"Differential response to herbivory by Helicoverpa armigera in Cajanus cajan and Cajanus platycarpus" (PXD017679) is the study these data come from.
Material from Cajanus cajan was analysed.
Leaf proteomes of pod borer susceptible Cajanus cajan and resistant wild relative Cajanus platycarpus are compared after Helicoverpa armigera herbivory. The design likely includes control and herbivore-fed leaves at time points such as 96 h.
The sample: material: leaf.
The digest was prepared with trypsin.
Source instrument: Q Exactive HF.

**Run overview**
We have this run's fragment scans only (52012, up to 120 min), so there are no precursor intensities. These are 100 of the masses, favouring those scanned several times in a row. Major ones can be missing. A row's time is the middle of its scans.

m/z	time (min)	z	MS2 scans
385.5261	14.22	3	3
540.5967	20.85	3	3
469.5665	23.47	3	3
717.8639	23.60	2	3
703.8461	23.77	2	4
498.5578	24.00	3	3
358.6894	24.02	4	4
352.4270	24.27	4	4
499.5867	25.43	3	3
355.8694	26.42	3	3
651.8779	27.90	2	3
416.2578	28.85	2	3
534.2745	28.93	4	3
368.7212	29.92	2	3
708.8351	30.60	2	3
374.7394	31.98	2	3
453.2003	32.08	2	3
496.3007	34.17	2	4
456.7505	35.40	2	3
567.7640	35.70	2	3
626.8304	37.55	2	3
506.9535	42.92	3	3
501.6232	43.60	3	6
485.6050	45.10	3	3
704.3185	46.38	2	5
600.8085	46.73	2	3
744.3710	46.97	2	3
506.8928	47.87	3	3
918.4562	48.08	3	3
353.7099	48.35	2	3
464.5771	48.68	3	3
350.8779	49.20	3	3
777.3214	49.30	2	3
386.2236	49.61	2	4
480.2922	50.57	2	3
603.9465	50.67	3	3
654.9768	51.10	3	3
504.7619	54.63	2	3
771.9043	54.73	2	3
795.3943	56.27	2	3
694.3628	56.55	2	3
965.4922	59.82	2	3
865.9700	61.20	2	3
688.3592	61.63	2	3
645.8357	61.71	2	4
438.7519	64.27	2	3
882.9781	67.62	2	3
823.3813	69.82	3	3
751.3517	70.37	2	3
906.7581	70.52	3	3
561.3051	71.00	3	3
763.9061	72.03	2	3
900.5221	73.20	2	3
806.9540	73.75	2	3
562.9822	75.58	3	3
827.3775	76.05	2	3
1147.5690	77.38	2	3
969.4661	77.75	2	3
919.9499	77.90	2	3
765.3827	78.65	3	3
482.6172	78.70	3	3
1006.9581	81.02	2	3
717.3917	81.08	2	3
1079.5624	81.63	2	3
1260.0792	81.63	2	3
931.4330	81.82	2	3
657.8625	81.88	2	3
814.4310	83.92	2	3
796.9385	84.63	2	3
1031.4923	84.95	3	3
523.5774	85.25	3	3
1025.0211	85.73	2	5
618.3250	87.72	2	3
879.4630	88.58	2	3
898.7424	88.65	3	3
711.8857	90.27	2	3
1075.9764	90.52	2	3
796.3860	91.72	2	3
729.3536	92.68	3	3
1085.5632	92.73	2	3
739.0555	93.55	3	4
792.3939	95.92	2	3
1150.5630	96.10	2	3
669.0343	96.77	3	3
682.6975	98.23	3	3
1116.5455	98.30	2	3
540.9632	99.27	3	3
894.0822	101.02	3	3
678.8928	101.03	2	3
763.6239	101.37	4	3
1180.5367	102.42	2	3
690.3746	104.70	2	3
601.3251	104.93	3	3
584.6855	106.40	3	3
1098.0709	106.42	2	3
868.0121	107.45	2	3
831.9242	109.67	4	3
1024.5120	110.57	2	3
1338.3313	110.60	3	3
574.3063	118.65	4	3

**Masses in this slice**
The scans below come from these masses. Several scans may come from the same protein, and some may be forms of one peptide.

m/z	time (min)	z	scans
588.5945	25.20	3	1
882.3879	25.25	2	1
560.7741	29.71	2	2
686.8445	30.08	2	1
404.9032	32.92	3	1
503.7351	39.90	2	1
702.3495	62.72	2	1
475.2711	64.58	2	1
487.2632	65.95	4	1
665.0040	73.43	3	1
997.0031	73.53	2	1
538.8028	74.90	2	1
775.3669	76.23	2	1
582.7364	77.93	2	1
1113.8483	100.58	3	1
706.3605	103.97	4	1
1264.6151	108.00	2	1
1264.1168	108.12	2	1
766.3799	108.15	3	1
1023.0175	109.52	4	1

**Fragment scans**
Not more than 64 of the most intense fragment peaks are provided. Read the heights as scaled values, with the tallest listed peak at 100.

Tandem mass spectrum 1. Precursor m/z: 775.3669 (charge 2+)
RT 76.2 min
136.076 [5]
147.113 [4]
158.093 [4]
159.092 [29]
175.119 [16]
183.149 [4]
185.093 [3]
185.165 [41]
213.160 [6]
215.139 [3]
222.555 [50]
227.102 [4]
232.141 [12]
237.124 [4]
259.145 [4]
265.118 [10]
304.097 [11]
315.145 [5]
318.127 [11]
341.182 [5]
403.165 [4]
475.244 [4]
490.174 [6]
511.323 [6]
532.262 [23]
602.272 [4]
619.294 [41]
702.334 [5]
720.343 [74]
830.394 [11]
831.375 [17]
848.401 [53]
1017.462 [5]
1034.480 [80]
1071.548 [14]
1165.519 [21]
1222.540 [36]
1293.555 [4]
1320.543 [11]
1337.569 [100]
Match: VLN(+0.98)GMWQTSGGWGR
Certainty: 99%
Interpreted peaks: {"y_1-NH3+": 158.093, "immonium W": 159.092, "y_1+": 175.119, "a_2+": 185.165, "b_2+": 213.160, "y_2+": 232.141, "int. N(+0.98)GM": 304.097, "int. WQ": 315.145, "int. MW": 318.127, "y_4+": 475.244, "int. N(+0.98)GMW": 490.174, "y_5+": 532.262, "y_6-NH3+": 602.272, "y_6+": 619.294, "b_6+": 702.334, "y_7+": 720.343, "b_7+": 830.394, "y_8-NH3+": 831.375, "y_8+": 848.401, "y_9-NH3+": 1017.462, "y_9+": 1034.480, "y_10+": 1165.519, "y_11+": 1222.540, "y_12-NH3+": 1320.543, "y_12+": 1337.569}

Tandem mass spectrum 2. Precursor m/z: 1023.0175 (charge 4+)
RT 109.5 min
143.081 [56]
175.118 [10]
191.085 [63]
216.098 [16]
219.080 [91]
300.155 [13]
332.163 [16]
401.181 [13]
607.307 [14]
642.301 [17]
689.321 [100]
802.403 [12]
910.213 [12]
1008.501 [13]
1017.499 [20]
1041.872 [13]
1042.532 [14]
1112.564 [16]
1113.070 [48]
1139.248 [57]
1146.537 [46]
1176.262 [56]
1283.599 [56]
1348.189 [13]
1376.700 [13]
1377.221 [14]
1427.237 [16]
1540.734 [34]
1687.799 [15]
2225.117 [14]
Match: SMLSQQGSFGTLTGGGLKDPIVNLFGSLHENTLPESGGSR
Certainty: 90%
Interpreted peaks: {"y_1+": 175.118, "a_2+": 191.085, "int. SQ": 216.098, "b_2+": 219.080, "b_3+": 332.163, "b_4-H2O+": 401.181, "y_12++": 642.301, "y_7+": 689.321, "y_8+": 802.403, "y_10+": 1017.499, "y_31+++": 1041.872, "y_21++": 1112.564, "y_11+": 1146.537, "y_12+": 1283.599, "y_15+": 1540.734, "y_16+": 1687.799}

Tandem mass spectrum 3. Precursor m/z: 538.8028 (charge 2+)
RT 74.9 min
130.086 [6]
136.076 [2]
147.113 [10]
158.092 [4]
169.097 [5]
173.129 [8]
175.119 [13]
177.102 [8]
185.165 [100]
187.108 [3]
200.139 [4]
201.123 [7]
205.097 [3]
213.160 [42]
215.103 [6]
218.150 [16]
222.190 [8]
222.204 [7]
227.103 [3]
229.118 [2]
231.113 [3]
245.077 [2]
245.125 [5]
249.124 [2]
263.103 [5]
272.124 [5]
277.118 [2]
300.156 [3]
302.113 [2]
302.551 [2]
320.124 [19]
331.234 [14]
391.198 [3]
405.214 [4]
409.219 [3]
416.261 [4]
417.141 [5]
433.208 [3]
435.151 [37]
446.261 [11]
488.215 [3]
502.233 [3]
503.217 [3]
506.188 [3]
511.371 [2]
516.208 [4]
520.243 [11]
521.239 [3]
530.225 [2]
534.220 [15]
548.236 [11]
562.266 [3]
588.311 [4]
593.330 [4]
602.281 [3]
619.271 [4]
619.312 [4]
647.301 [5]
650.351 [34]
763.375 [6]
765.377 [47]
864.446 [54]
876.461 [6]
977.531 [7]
Match: VLVDGFDIAK
Certainty: 99%
Interpreted peaks: {"y_1-NH3+": 130.086, "y_1+": 147.113, "int. GF-CO": 177.102, "a_2+": 185.165, "int. VD-CO": 187.108, "y_2-H2O+": 200.139, "y_2-NH3+": 201.123, "int. GF": 205.097, "b_2+": 213.160, "int. VD": 215.103, "y_2+": 218.150, "int. DI": 229.118, "int. FD": 263.103, "int. VDG": 272.124, "int. DIA": 300.156, "int. DGF": 320.124, "y_3+": 331.234, "int. GFDI": 433.208, "int. DGFD": 435.151, "y_4+": 446.261, "y_5+": 593.330, "y_6+": 650.351, "y_7+": 765.377, "y_8+": 864.446, "y_9+": 977.531}

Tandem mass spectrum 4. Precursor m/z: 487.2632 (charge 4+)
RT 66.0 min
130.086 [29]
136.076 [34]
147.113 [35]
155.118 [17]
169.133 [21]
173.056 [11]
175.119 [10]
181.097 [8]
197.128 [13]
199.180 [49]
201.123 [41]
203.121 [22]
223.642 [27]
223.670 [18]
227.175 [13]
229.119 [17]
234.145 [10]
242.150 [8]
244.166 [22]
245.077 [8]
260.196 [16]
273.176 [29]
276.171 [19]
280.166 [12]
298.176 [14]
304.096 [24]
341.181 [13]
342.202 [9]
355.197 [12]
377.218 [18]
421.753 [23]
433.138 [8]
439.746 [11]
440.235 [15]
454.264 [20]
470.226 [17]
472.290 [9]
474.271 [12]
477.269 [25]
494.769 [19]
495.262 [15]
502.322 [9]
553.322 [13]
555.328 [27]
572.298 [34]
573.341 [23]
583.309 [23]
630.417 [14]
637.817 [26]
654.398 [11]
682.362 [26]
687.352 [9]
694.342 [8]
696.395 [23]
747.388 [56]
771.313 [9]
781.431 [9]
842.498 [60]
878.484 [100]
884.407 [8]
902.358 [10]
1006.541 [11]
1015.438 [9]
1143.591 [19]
Match: FKTPVVMGDEPDKEILK
Certainty: 99%
Interpreted peaks: {"y_1-NH3+": 130.086, "y_1+": 147.113, "y_2+": 260.196, "b_2+": 276.171, "int. TPV-H2O": 280.166, "int. TPV": 298.176, "int. MGD": 304.096, "int. PDK": 341.181, "b_3+": 377.218, "y_7++": 421.753, "int. MGDE": 433.138, "int. EPDK": 470.226, "b_4+": 474.271, "y_8-H2O++": 477.269, "y_4+": 502.322, "b_5-H2O+": 555.328, "y_10++": 572.298, "b_5+": 573.341, "int. PDKEI": 583.309, "y_5+": 630.417, "y_11++": 637.817, "b_6-H2O+": 654.398, "y_12++": 687.352, "int. PDKEIL": 696.395, "y_7+": 842.498, "y_10+": 1143.591}
Probable co-eluting peptide: ILDIQPVEIHQR, charge 3, m/z 487.61; its peaks: y_1+ 175.119, b_2+ 227.175, b_3+ 342.202, y_3+ 440.235, y_4+ 553.322, y_5+ 682.362, y_6+ 781.431, y_7+ 878.484, y_8+ 1006.541

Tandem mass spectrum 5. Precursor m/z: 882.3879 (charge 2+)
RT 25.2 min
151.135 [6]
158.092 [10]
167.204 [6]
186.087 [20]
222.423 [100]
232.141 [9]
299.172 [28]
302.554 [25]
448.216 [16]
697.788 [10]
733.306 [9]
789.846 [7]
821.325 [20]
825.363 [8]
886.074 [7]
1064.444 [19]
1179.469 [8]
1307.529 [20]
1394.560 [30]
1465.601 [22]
Match: NALASGADKDEEDSEGR
Certainty: 99%
Interpreted peaks: {"a_2+": 158.092, "b_2+": 186.087, "y_2+": 232.141, "b_3+": 299.172, "y_4+": 448.216, "y_13++": 697.788, "y_14++": 733.306, "y_15++": 789.846, "y_7+": 821.325, "y_16++": 825.363, "y_9+": 1064.444, "y_10+": 1179.469, "y_12+": 1307.529, "y_13+": 1394.560, "y_14+": 1465.601}

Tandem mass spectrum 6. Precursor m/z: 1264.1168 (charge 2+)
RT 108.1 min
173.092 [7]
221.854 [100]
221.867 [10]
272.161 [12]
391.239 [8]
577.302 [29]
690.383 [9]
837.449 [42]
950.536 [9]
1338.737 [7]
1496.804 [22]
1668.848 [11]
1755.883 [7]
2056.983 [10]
Match: TAVAQDDASGDGTTSTVIFIGELMK
Certainty: 99%
Interpreted peaks: {"b_2+": 173.092, "b_3+": 272.161, "y_3+": 391.239, "y_5+": 577.302, "y_6+": 690.383, "y_7+": 837.449, "y_8+": 950.536, "y_12+": 1338.737, "y_14+": 1496.804, "y_16+": 1668.848, "y_17+": 1755.883, "y_20+": 2056.983}

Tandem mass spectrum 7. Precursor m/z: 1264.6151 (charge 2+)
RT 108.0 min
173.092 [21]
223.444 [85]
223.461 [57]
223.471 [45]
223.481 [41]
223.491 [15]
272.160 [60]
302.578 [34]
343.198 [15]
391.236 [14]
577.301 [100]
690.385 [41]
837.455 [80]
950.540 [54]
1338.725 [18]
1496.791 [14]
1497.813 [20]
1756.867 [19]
Match: TAVAQDDASGDGTTSTVIFIGELMK selected as M+1
Certainty: 90%
Interpreted peaks: {"b_2+": 173.092, "b_3+": 272.160, "b_4+": 343.198, "y_3+": 391.236, "y_5+": 577.301, "y_6+": 690.385, "y_7+": 837.455, "y_8+": 950.540, "y_12+": 1338.725, "y_14+": 1496.791}

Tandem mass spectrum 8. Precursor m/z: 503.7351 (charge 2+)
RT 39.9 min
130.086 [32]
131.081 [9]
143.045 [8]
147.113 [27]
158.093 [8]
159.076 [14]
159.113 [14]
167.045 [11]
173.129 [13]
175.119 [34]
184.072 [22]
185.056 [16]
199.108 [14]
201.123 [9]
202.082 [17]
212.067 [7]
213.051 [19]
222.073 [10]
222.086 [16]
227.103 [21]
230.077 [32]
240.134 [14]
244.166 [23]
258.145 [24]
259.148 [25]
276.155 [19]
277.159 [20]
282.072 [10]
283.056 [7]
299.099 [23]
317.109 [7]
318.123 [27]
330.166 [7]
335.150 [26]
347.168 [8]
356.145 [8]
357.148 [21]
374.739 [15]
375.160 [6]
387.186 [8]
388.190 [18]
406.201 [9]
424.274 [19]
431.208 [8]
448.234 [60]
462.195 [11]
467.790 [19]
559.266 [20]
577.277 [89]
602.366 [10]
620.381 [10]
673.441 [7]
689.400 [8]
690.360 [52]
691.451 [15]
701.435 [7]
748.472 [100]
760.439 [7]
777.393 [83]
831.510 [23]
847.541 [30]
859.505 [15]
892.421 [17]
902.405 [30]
Match: NDSLEIC(+57.02)R
Certainty: 99%
Interpreted peaks: {"y_1-NH3+": 158.093, "y_1+": 175.119, "a_2+": 202.082, "b_2-H2O+": 212.067, "b_2-NH3+": 213.051, "b_2+": 230.077, "b_3-H2O+": 299.099, "b_3+": 317.109, "y_2-NH3+": 318.123, "int. SLE": 330.166, "y_2+": 335.150, "y_3-NH3+": 431.208, "y_3+": 448.234, "y_4-H2O+": 559.266, "y_4+": 577.277, "y_5+": 690.360, "y_6+": 777.393, "y_7+": 892.421}

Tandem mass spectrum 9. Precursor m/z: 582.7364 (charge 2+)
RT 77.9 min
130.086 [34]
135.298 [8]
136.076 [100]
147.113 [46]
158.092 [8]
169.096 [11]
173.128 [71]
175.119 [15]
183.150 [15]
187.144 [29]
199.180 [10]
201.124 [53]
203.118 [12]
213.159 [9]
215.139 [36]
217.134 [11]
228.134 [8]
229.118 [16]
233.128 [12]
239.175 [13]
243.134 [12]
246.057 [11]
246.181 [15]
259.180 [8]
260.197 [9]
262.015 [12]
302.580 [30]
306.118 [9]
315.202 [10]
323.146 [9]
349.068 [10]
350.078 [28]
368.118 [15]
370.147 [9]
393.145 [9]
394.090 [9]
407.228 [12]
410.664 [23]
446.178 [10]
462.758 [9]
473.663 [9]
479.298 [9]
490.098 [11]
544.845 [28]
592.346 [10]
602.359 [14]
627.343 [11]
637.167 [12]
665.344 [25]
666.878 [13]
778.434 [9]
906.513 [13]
Match: unknown

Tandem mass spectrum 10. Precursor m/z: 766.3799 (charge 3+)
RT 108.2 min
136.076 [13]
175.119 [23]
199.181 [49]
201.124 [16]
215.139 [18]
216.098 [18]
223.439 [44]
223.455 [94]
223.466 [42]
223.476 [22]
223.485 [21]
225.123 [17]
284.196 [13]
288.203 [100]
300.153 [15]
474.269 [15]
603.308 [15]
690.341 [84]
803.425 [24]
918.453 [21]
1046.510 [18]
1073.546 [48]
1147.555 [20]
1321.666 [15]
Match: LIGASFFDADLTGADLSEADLR
Certainty: 90%
Interpreted peaks: {"y_1+": 175.119, "a_2+": 199.181, "int. LS": 201.124, "int. LT": 215.139, "int. GAS": 216.098, "b_3+": 284.196, "y_2+": 288.203, "int. ADL": 300.153, "y_4+": 474.269, "y_5+": 603.308, "y_6+": 690.341, "y_7+": 803.425, "y_8+": 918.453, "y_10+": 1046.510, "y_11+": 1147.555}

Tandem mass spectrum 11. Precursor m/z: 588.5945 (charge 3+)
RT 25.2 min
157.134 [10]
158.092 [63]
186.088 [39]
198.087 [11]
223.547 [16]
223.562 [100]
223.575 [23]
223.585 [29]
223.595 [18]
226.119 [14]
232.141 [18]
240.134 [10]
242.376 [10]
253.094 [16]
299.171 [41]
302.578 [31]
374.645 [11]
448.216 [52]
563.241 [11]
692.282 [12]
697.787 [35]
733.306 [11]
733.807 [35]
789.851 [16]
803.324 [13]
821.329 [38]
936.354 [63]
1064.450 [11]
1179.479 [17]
The same neutral mass as scan 5, at another charge and at about the same time. Shared peaks include scan 5's y_2+, y_4+, y_7+, y_9+, y_10+, y_13++, y_14++ and y_15++.
Match: NALASGADKDEEDSEGR
Certainty: 99%
Interpreted peaks: {"a_2+": 158.092, "b_2+": 186.088, "y_2+": 232.141, "b_3+": 299.171, "y_4+": 448.216, "y_5+": 563.241, "y_6+": 692.282, "y_13++": 697.787, "y_14++": 733.306, "y_15++": 789.851, "y_7-H2O+": 803.324, "y_7+": 821.329, "y_8+": 936.354, "y_9+": 1064.450, "y_10+": 1179.479}

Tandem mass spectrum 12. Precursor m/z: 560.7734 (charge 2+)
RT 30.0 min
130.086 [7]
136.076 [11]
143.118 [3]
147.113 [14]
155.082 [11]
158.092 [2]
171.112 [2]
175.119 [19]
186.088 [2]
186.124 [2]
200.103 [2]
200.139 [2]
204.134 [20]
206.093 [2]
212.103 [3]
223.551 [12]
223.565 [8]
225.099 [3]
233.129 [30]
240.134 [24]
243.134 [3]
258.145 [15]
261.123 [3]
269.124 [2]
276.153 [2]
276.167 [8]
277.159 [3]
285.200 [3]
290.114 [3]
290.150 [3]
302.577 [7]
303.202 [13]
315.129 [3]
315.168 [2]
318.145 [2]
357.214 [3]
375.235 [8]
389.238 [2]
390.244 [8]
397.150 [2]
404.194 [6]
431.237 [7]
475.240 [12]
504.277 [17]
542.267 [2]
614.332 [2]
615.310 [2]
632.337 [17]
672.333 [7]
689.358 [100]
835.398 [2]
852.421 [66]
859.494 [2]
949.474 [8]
Match: GGGPYGQEVTR
Certainty: 99%
Interpreted peaks: {"immonium Y": 136.076, "int. GP": 155.082, "y_1-NH3+": 158.092, "y_1+": 175.119, "int. GQ": 186.088, "int. GGP": 212.103, "int. PY-CO": 233.129, "int. PY": 261.123, "b_4+": 269.124, "y_2+": 276.167, "int. GQE": 315.129, "int. GPY": 318.145, "y_3+": 375.235, "y_8++": 475.240, "y_4+": 504.277, "y_5-H2O+": 614.332, "y_5-NH3+": 615.310, "y_5+": 632.337, "y_6-NH3+": 672.333, "y_6+": 689.358, "y_7-NH3+": 835.398, "y_7+": 852.421, "y_8+": 949.474}

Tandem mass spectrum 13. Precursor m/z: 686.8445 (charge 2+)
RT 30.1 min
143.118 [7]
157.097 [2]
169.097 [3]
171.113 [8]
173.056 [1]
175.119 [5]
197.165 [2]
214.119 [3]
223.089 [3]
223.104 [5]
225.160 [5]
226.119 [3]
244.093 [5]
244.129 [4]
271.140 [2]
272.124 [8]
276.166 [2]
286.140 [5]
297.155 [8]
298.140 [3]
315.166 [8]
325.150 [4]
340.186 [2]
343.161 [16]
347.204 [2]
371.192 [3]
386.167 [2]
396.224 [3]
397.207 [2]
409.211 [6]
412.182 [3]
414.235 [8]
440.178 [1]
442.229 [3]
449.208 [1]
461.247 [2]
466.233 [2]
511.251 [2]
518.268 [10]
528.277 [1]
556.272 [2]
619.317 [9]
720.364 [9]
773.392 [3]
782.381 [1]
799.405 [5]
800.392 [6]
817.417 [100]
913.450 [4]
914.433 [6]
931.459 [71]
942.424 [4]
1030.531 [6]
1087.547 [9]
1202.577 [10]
Match: VADGVNPTTGNATR
Certainty: 99%
Interpreted peaks: {"a_2+": 143.118, "int. GV": 157.097, "b_2+": 171.113, "int. DG": 173.056, "y_1+": 175.119, "int. VN": 214.119, "int. ADG": 244.093, "int. GVN": 271.140, "int. DGV": 272.124, "y_2+": 276.166, "b_3+": 286.140, "a_4+": 315.166, "b_4-H2O+": 325.150, "b_4+": 343.161, "y_3+": 347.204, "int. DGVN": 386.167, "y_8++": 409.211, "a_5+": 414.235, "b_5+": 442.229, "y_4+": 461.247, "y_9++": 466.233, "y_5+": 518.268, "a_6+": 528.277, "b_6+": 556.272, "y_6+": 619.317, "y_7+": 720.364, "y_8-H2O+": 799.405, "y_8-NH3+": 800.392, "y_8+": 817.417, "y_9-H2O+": 913.450, "y_9-NH3+": 914.433, "y_9+": 931.459, "y_10+": 1030.531, "y_11+": 1087.547, "y_12+": 1202.577}

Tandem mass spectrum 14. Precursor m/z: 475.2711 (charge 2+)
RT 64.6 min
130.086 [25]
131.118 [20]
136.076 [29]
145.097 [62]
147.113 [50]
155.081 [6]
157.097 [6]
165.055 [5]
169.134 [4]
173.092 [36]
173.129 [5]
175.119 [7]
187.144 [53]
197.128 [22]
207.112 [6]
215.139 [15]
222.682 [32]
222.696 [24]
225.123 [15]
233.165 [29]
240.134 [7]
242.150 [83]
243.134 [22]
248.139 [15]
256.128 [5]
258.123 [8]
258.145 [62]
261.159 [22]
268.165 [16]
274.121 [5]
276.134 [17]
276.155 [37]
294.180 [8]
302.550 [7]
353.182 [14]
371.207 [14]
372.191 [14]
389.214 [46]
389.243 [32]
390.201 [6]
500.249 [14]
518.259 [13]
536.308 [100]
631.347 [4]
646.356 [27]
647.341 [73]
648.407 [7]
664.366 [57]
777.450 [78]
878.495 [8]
Match: ATLQFLEK
Certainty: 99%
Interpreted peaks: {"y_1-NH3+": 130.086, "a_2+": 145.097, "y_1+": 147.113, "b_2-H2O+": 155.081, "b_2+": 173.092, "int. TL-CO": 187.144, "int. TL-H2O": 197.128, "int. TL": 215.139, "int. LE-H2O": 225.123, "int. FL-CO": 233.165, "int. LQ": 242.150, "int. LE": 243.134, "int. QF-CO": 248.139, "y_2-H2O+": 258.145, "int. FL": 261.159, "b_3-H2O+": 268.165, "int. QF": 276.134, "y_2+": 276.155, "int. FLE-H2O": 372.191, "y_3+": 389.243, "int. FLE": 390.201, "int. QFLE": 518.259, "y_4+": 536.308, "y_5-H2O+": 646.356, "y_5-NH3+": 647.341, "y_5+": 664.366, "y_6+": 777.450, "y_7+": 878.495}

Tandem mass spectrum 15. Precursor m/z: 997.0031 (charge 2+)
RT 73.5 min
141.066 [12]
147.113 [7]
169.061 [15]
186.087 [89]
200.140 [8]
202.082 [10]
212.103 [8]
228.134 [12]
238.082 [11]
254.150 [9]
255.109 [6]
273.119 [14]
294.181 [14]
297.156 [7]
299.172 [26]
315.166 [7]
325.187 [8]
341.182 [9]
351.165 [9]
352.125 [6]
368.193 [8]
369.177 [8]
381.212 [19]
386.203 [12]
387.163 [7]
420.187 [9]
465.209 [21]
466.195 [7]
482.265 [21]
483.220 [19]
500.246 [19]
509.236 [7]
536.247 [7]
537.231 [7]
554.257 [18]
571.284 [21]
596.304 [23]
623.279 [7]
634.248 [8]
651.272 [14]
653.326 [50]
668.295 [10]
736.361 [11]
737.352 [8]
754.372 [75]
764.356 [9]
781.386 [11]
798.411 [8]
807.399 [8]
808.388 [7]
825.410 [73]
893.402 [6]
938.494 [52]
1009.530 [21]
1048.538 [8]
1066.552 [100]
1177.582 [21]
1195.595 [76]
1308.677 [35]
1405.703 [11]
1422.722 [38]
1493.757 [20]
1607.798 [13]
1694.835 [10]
Match: ANLSNANLEGALATGNTSFK
Certainty: 99%
Interpreted peaks: {"y_1+": 147.113, "b_2-NH3+": 169.061, "b_2+": 186.087, "int. NL-CO": 200.140, "int. SN": 202.082, "int. NL": 228.134, "int. SNA-H2O": 255.109, "int. SNA": 273.119, "y_2+": 294.181, "int. NLS-H2O": 297.156, "b_3+": 299.172, "int. NLS": 315.166, "b_4-H2O+": 368.193, "b_4-NH3+": 369.177, "y_3+": 381.212, "b_4+": 386.203, "int. SNAN": 387.163, "y_4+": 482.265, "b_5-NH3+": 483.220, "b_5+": 500.246, "b_6-NH3+": 554.257, "b_6+": 571.284, "y_5+": 596.304, "y_6+": 653.326, "b_7-NH3+": 668.295, "y_7-H2O+": 736.361, "y_7-NH3+": 737.352, "y_7+": 754.372, "b_8-NH3+": 781.386, "b_8+": 798.411, "y_8-H2O+": 807.399, "y_8-NH3+": 808.388, "y_8+": 825.410, "y_9+": 938.494, "y_10+": 1009.530, "y_11-H2O+": 1048.538, "y_11+": 1066.552, "y_12-H2O+": 1177.582, "y_12+": 1195.595, "y_13+": 1308.677, "y_14-NH3+": 1405.703, "y_14+": 1422.722, "y_15+": 1493.757, "y_16+": 1607.798, "y_17+": 1694.835}

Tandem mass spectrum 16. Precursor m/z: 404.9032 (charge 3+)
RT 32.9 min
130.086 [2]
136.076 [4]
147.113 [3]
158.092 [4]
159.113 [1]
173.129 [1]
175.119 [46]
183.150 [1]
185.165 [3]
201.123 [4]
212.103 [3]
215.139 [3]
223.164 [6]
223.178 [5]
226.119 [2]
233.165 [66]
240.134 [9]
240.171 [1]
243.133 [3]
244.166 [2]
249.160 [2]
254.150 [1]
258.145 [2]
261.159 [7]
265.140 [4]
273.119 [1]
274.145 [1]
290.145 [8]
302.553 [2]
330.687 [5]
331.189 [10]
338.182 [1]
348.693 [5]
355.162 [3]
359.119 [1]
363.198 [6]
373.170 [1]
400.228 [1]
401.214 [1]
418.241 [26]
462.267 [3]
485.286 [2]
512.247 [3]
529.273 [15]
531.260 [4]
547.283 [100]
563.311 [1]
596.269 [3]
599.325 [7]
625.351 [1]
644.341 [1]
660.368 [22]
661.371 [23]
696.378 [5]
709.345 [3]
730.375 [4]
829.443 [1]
Match: unknown

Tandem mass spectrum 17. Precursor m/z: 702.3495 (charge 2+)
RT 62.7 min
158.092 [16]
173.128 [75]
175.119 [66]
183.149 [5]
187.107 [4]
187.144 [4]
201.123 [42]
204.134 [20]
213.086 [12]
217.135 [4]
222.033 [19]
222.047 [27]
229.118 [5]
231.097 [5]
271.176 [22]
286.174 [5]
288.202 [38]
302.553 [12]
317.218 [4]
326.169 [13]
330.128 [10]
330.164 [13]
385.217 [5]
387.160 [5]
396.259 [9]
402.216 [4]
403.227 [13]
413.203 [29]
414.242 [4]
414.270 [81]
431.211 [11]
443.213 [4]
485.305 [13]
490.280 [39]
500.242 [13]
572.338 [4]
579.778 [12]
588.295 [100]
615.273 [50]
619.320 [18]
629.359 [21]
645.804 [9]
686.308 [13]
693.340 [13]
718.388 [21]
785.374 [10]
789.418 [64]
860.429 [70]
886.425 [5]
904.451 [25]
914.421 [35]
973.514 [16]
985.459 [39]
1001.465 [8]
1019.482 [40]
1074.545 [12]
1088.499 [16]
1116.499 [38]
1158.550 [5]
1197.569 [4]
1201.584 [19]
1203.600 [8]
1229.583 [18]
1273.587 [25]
Match: IDRDDAVEAMLR
Certainty: 99%
Interpreted peaks: {"y_1-NH3+": 158.092, "y_1+": 175.119, "a_2+": 201.123, "b_2+": 229.118, "y_2-NH3+": 271.176, "y_2+": 288.202, "b_3+": 385.217, "int. DRD": 387.160, "y_3-NH3+": 402.216, "y_4+": 490.280, "b_4+": 500.242, "y_10-NH3++": 579.778, "y_10++": 588.295, "b_5+": 615.273, "y_5+": 619.320, "y_11++": 645.804, "b_6+": 686.308, "precursor-H2O++": 693.340, "y_6+": 718.388, "b_7+": 785.374, "y_7+": 789.418, "a_8+": 886.425, "y_8+": 904.451, "b_8+": 914.421, "b_9+": 985.459, "y_9-H2O+": 1001.465, "y_9+": 1019.482, "a_10+": 1088.499, "b_10+": 1116.499, "y_10-NH3+": 1158.550, "a_11+": 1201.584, "b_11+": 1229.583, "y_11-NH3+": 1273.587}

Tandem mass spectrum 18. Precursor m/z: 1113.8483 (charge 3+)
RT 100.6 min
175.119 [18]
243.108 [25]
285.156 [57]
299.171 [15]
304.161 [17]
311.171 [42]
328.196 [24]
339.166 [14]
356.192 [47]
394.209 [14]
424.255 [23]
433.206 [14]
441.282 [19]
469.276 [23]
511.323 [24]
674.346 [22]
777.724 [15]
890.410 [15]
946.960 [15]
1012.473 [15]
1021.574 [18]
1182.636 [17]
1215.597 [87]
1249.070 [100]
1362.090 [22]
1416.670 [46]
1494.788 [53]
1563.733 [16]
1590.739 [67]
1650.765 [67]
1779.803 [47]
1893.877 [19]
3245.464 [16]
Match: LGNALMQDPSMSAMLESFSNPSNKDQLEER
Certainty: 99%
Interpreted peaks: {"y_1+": 175.119, "int. GNA": 243.108, "b_3+": 285.156, "int. NAL": 299.171, "y_2+": 304.161, "a_4+": 328.196, "b_4-NH3+": 339.166, "b_4+": 356.192, "y_3+": 433.206, "a_5+": 441.282, "b_5+": 469.276, "y_5+": 674.346, "y_15++": 890.410, "y_16++": 946.960, "y_17++": 1012.473, "y_10+": 1215.597, "y_22++": 1249.070, "y_24-NH3++": 1362.090, "y_12+": 1416.670, "y_13+": 1563.733, "y_14+": 1650.765, "y_15+": 1779.803}

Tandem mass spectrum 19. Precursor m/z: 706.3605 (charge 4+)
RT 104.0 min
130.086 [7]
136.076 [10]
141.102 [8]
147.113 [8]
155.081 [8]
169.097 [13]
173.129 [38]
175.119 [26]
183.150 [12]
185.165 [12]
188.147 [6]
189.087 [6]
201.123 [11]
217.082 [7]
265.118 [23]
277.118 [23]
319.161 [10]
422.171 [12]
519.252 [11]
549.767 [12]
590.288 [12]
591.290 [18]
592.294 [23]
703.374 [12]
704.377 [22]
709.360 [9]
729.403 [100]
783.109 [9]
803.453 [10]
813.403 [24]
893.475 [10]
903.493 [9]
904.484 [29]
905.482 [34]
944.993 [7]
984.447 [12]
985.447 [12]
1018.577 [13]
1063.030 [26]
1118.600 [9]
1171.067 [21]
Match: unidentified

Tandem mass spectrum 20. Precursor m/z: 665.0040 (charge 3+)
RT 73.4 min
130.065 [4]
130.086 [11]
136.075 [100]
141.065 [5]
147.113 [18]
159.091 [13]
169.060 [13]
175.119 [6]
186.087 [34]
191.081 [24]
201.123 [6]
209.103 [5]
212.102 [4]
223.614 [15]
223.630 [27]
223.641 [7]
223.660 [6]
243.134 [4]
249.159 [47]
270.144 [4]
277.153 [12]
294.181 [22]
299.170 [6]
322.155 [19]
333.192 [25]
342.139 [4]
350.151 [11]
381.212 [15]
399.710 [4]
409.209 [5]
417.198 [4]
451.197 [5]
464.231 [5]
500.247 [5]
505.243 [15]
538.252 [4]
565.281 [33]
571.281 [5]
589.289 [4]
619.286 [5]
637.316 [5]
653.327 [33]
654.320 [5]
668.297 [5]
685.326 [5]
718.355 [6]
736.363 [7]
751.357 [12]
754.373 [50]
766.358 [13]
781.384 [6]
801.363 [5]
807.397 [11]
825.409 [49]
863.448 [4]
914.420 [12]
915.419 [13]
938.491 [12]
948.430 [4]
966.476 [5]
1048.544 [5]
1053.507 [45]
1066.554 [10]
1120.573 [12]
Same neutral mass as scan 15, in a different charge state and at about the same time. Shared peaks include that scan's y_1+, y_2+, y_3+, y_6+, y_7+, y_8+, y_9+ and y_11+.
Match: ANLSNANLEGALATGNTSFK
Certainty: 99%
Interpreted peaks: {"y_1-NH3+": 130.086, "y_1+": 147.113, "b_2-NH3+": 169.060, "b_2+": 186.087, "y_2-NH3+": 277.153, "y_2+": 294.181, "b_3+": 299.170, "y_3+": 381.212, "b_5+": 500.247, "b_6+": 571.281, "y_12-H2O++": 589.289, "y_6+": 653.327, "b_7-NH3+": 668.297, "b_7+": 685.326, "y_7-H2O+": 736.363, "y_7+": 754.373, "b_8-NH3+": 781.384, "y_8-H2O+": 807.397, "y_8+": 825.409, "y_9+": 938.491, "y_11-H2O+": 1048.544, "y_11+": 1066.554}

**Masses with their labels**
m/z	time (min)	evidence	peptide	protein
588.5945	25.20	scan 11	NALASGADKDEEDSEGR	Ankyrin repeat domain-containing protein 2 (A0A151S5A1)
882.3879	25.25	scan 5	NALASGADKDEEDSEGR	Ankyrin repeat domain-containing protein 2 (A0A151S5A1)
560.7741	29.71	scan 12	GGGPYGQEVTR	Thylakoid lumenal 15 kDa protein 1, chloroplastic (A0A151RD35)
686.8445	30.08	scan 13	VADGVNPTTGNATR	Thylakoid lumenal 15 kDa protein 1, chloroplastic (A0A151RD35)
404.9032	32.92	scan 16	unknown	-
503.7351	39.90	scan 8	NDSLEIC(+57.02)R	NADP-dependent oxidoreductase domain-containing protein (A0A151R6K6)
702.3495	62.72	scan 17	IDRDDAVEAMLR	NADP-dependent oxidoreductase domain-containing protein (A0A151R6K6)
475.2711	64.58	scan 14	ATLQFLEK	T-complex protein 1 subunit zeta (A0A151TDH0)
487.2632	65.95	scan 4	FKTPVVMGDEPDKEILK	T-complex protein 1 subunit zeta (A0A151TDH0)
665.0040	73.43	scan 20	ANLSNANLEGALATGNTSFK	Thylakoid lumenal 15 kDa protein 1, chloroplastic (A0A151RD35)
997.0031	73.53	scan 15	ANLSNANLEGALATGNTSFK	Thylakoid lumenal 15 kDa protein 1, chloroplastic (A0A151RD35)
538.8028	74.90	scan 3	VLVDGFDIAK	T-complex protein 1 subunit zeta (A0A151TDH0)
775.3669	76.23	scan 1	VLN(+0.98)GMWQTSGGWGR	NADP-dependent oxidoreductase domain-containing protein (A0A151R6K6)
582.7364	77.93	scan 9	unknown	-
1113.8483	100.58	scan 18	LGNALMQDPSMSAMLESFSNPSNKDQLEER	Ankyrin repeat domain-containing protein 2 (A0A151S5A1)
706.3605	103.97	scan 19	unknown	-
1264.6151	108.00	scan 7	TAVAQDDASGDGTTSTVIFIGELMK selected as M+1	T-complex protein 1 subunit zeta (A0A151TDH0)
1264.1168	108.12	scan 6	TAVAQDDASGDGTTSTVIFIGELMK	T-complex protein 1 subunit zeta (A0A151TDH0)
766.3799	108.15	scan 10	LIGASFFDADLTGADLSEADLR	Thylakoid lumenal 15 kDa protein 1, chloroplastic (A0A151RD35)
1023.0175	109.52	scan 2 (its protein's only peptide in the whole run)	SMLSQQGSFGTLTGGGLKDPIVNLFGSLHENTLPESGGSR	Monosaccharide-sensing protein 3 (A0A151SKB0) (rests on one peptide)

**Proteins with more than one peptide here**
- Scans 1, 8 and 17: 3 peptides of NADP-dependent oxidoreductase domain-containing protein (KK1_040489, A0A151R6K6). These scans cover residues 54-87 of its 106 residues.
- Scans 3, 4, 6, 7 and 14: 4 peptides of T-complex protein 1 subunit zeta (KK1_019702, A0A151TDH0). These scans cover residues 79-103, 117-126 and 128-152 of its 535 residues.
- Scans 5, 11 and 18: 2 peptides of Ankyrin repeat domain-containing protein 2 (KK1_028335, A0A151S5A1). These scans cover residues 127-156 and 243-259 of its 349 residues.
- Scans 10, 12, 13, 15 and 20: 4 peptides of Thylakoid lumenal 15 kDa protein 1, chloroplastic (KK1_038212, A0A151RD35). These scans cover residues 35-45, 79-100, 112-131 and 156-169 of its 175 residues.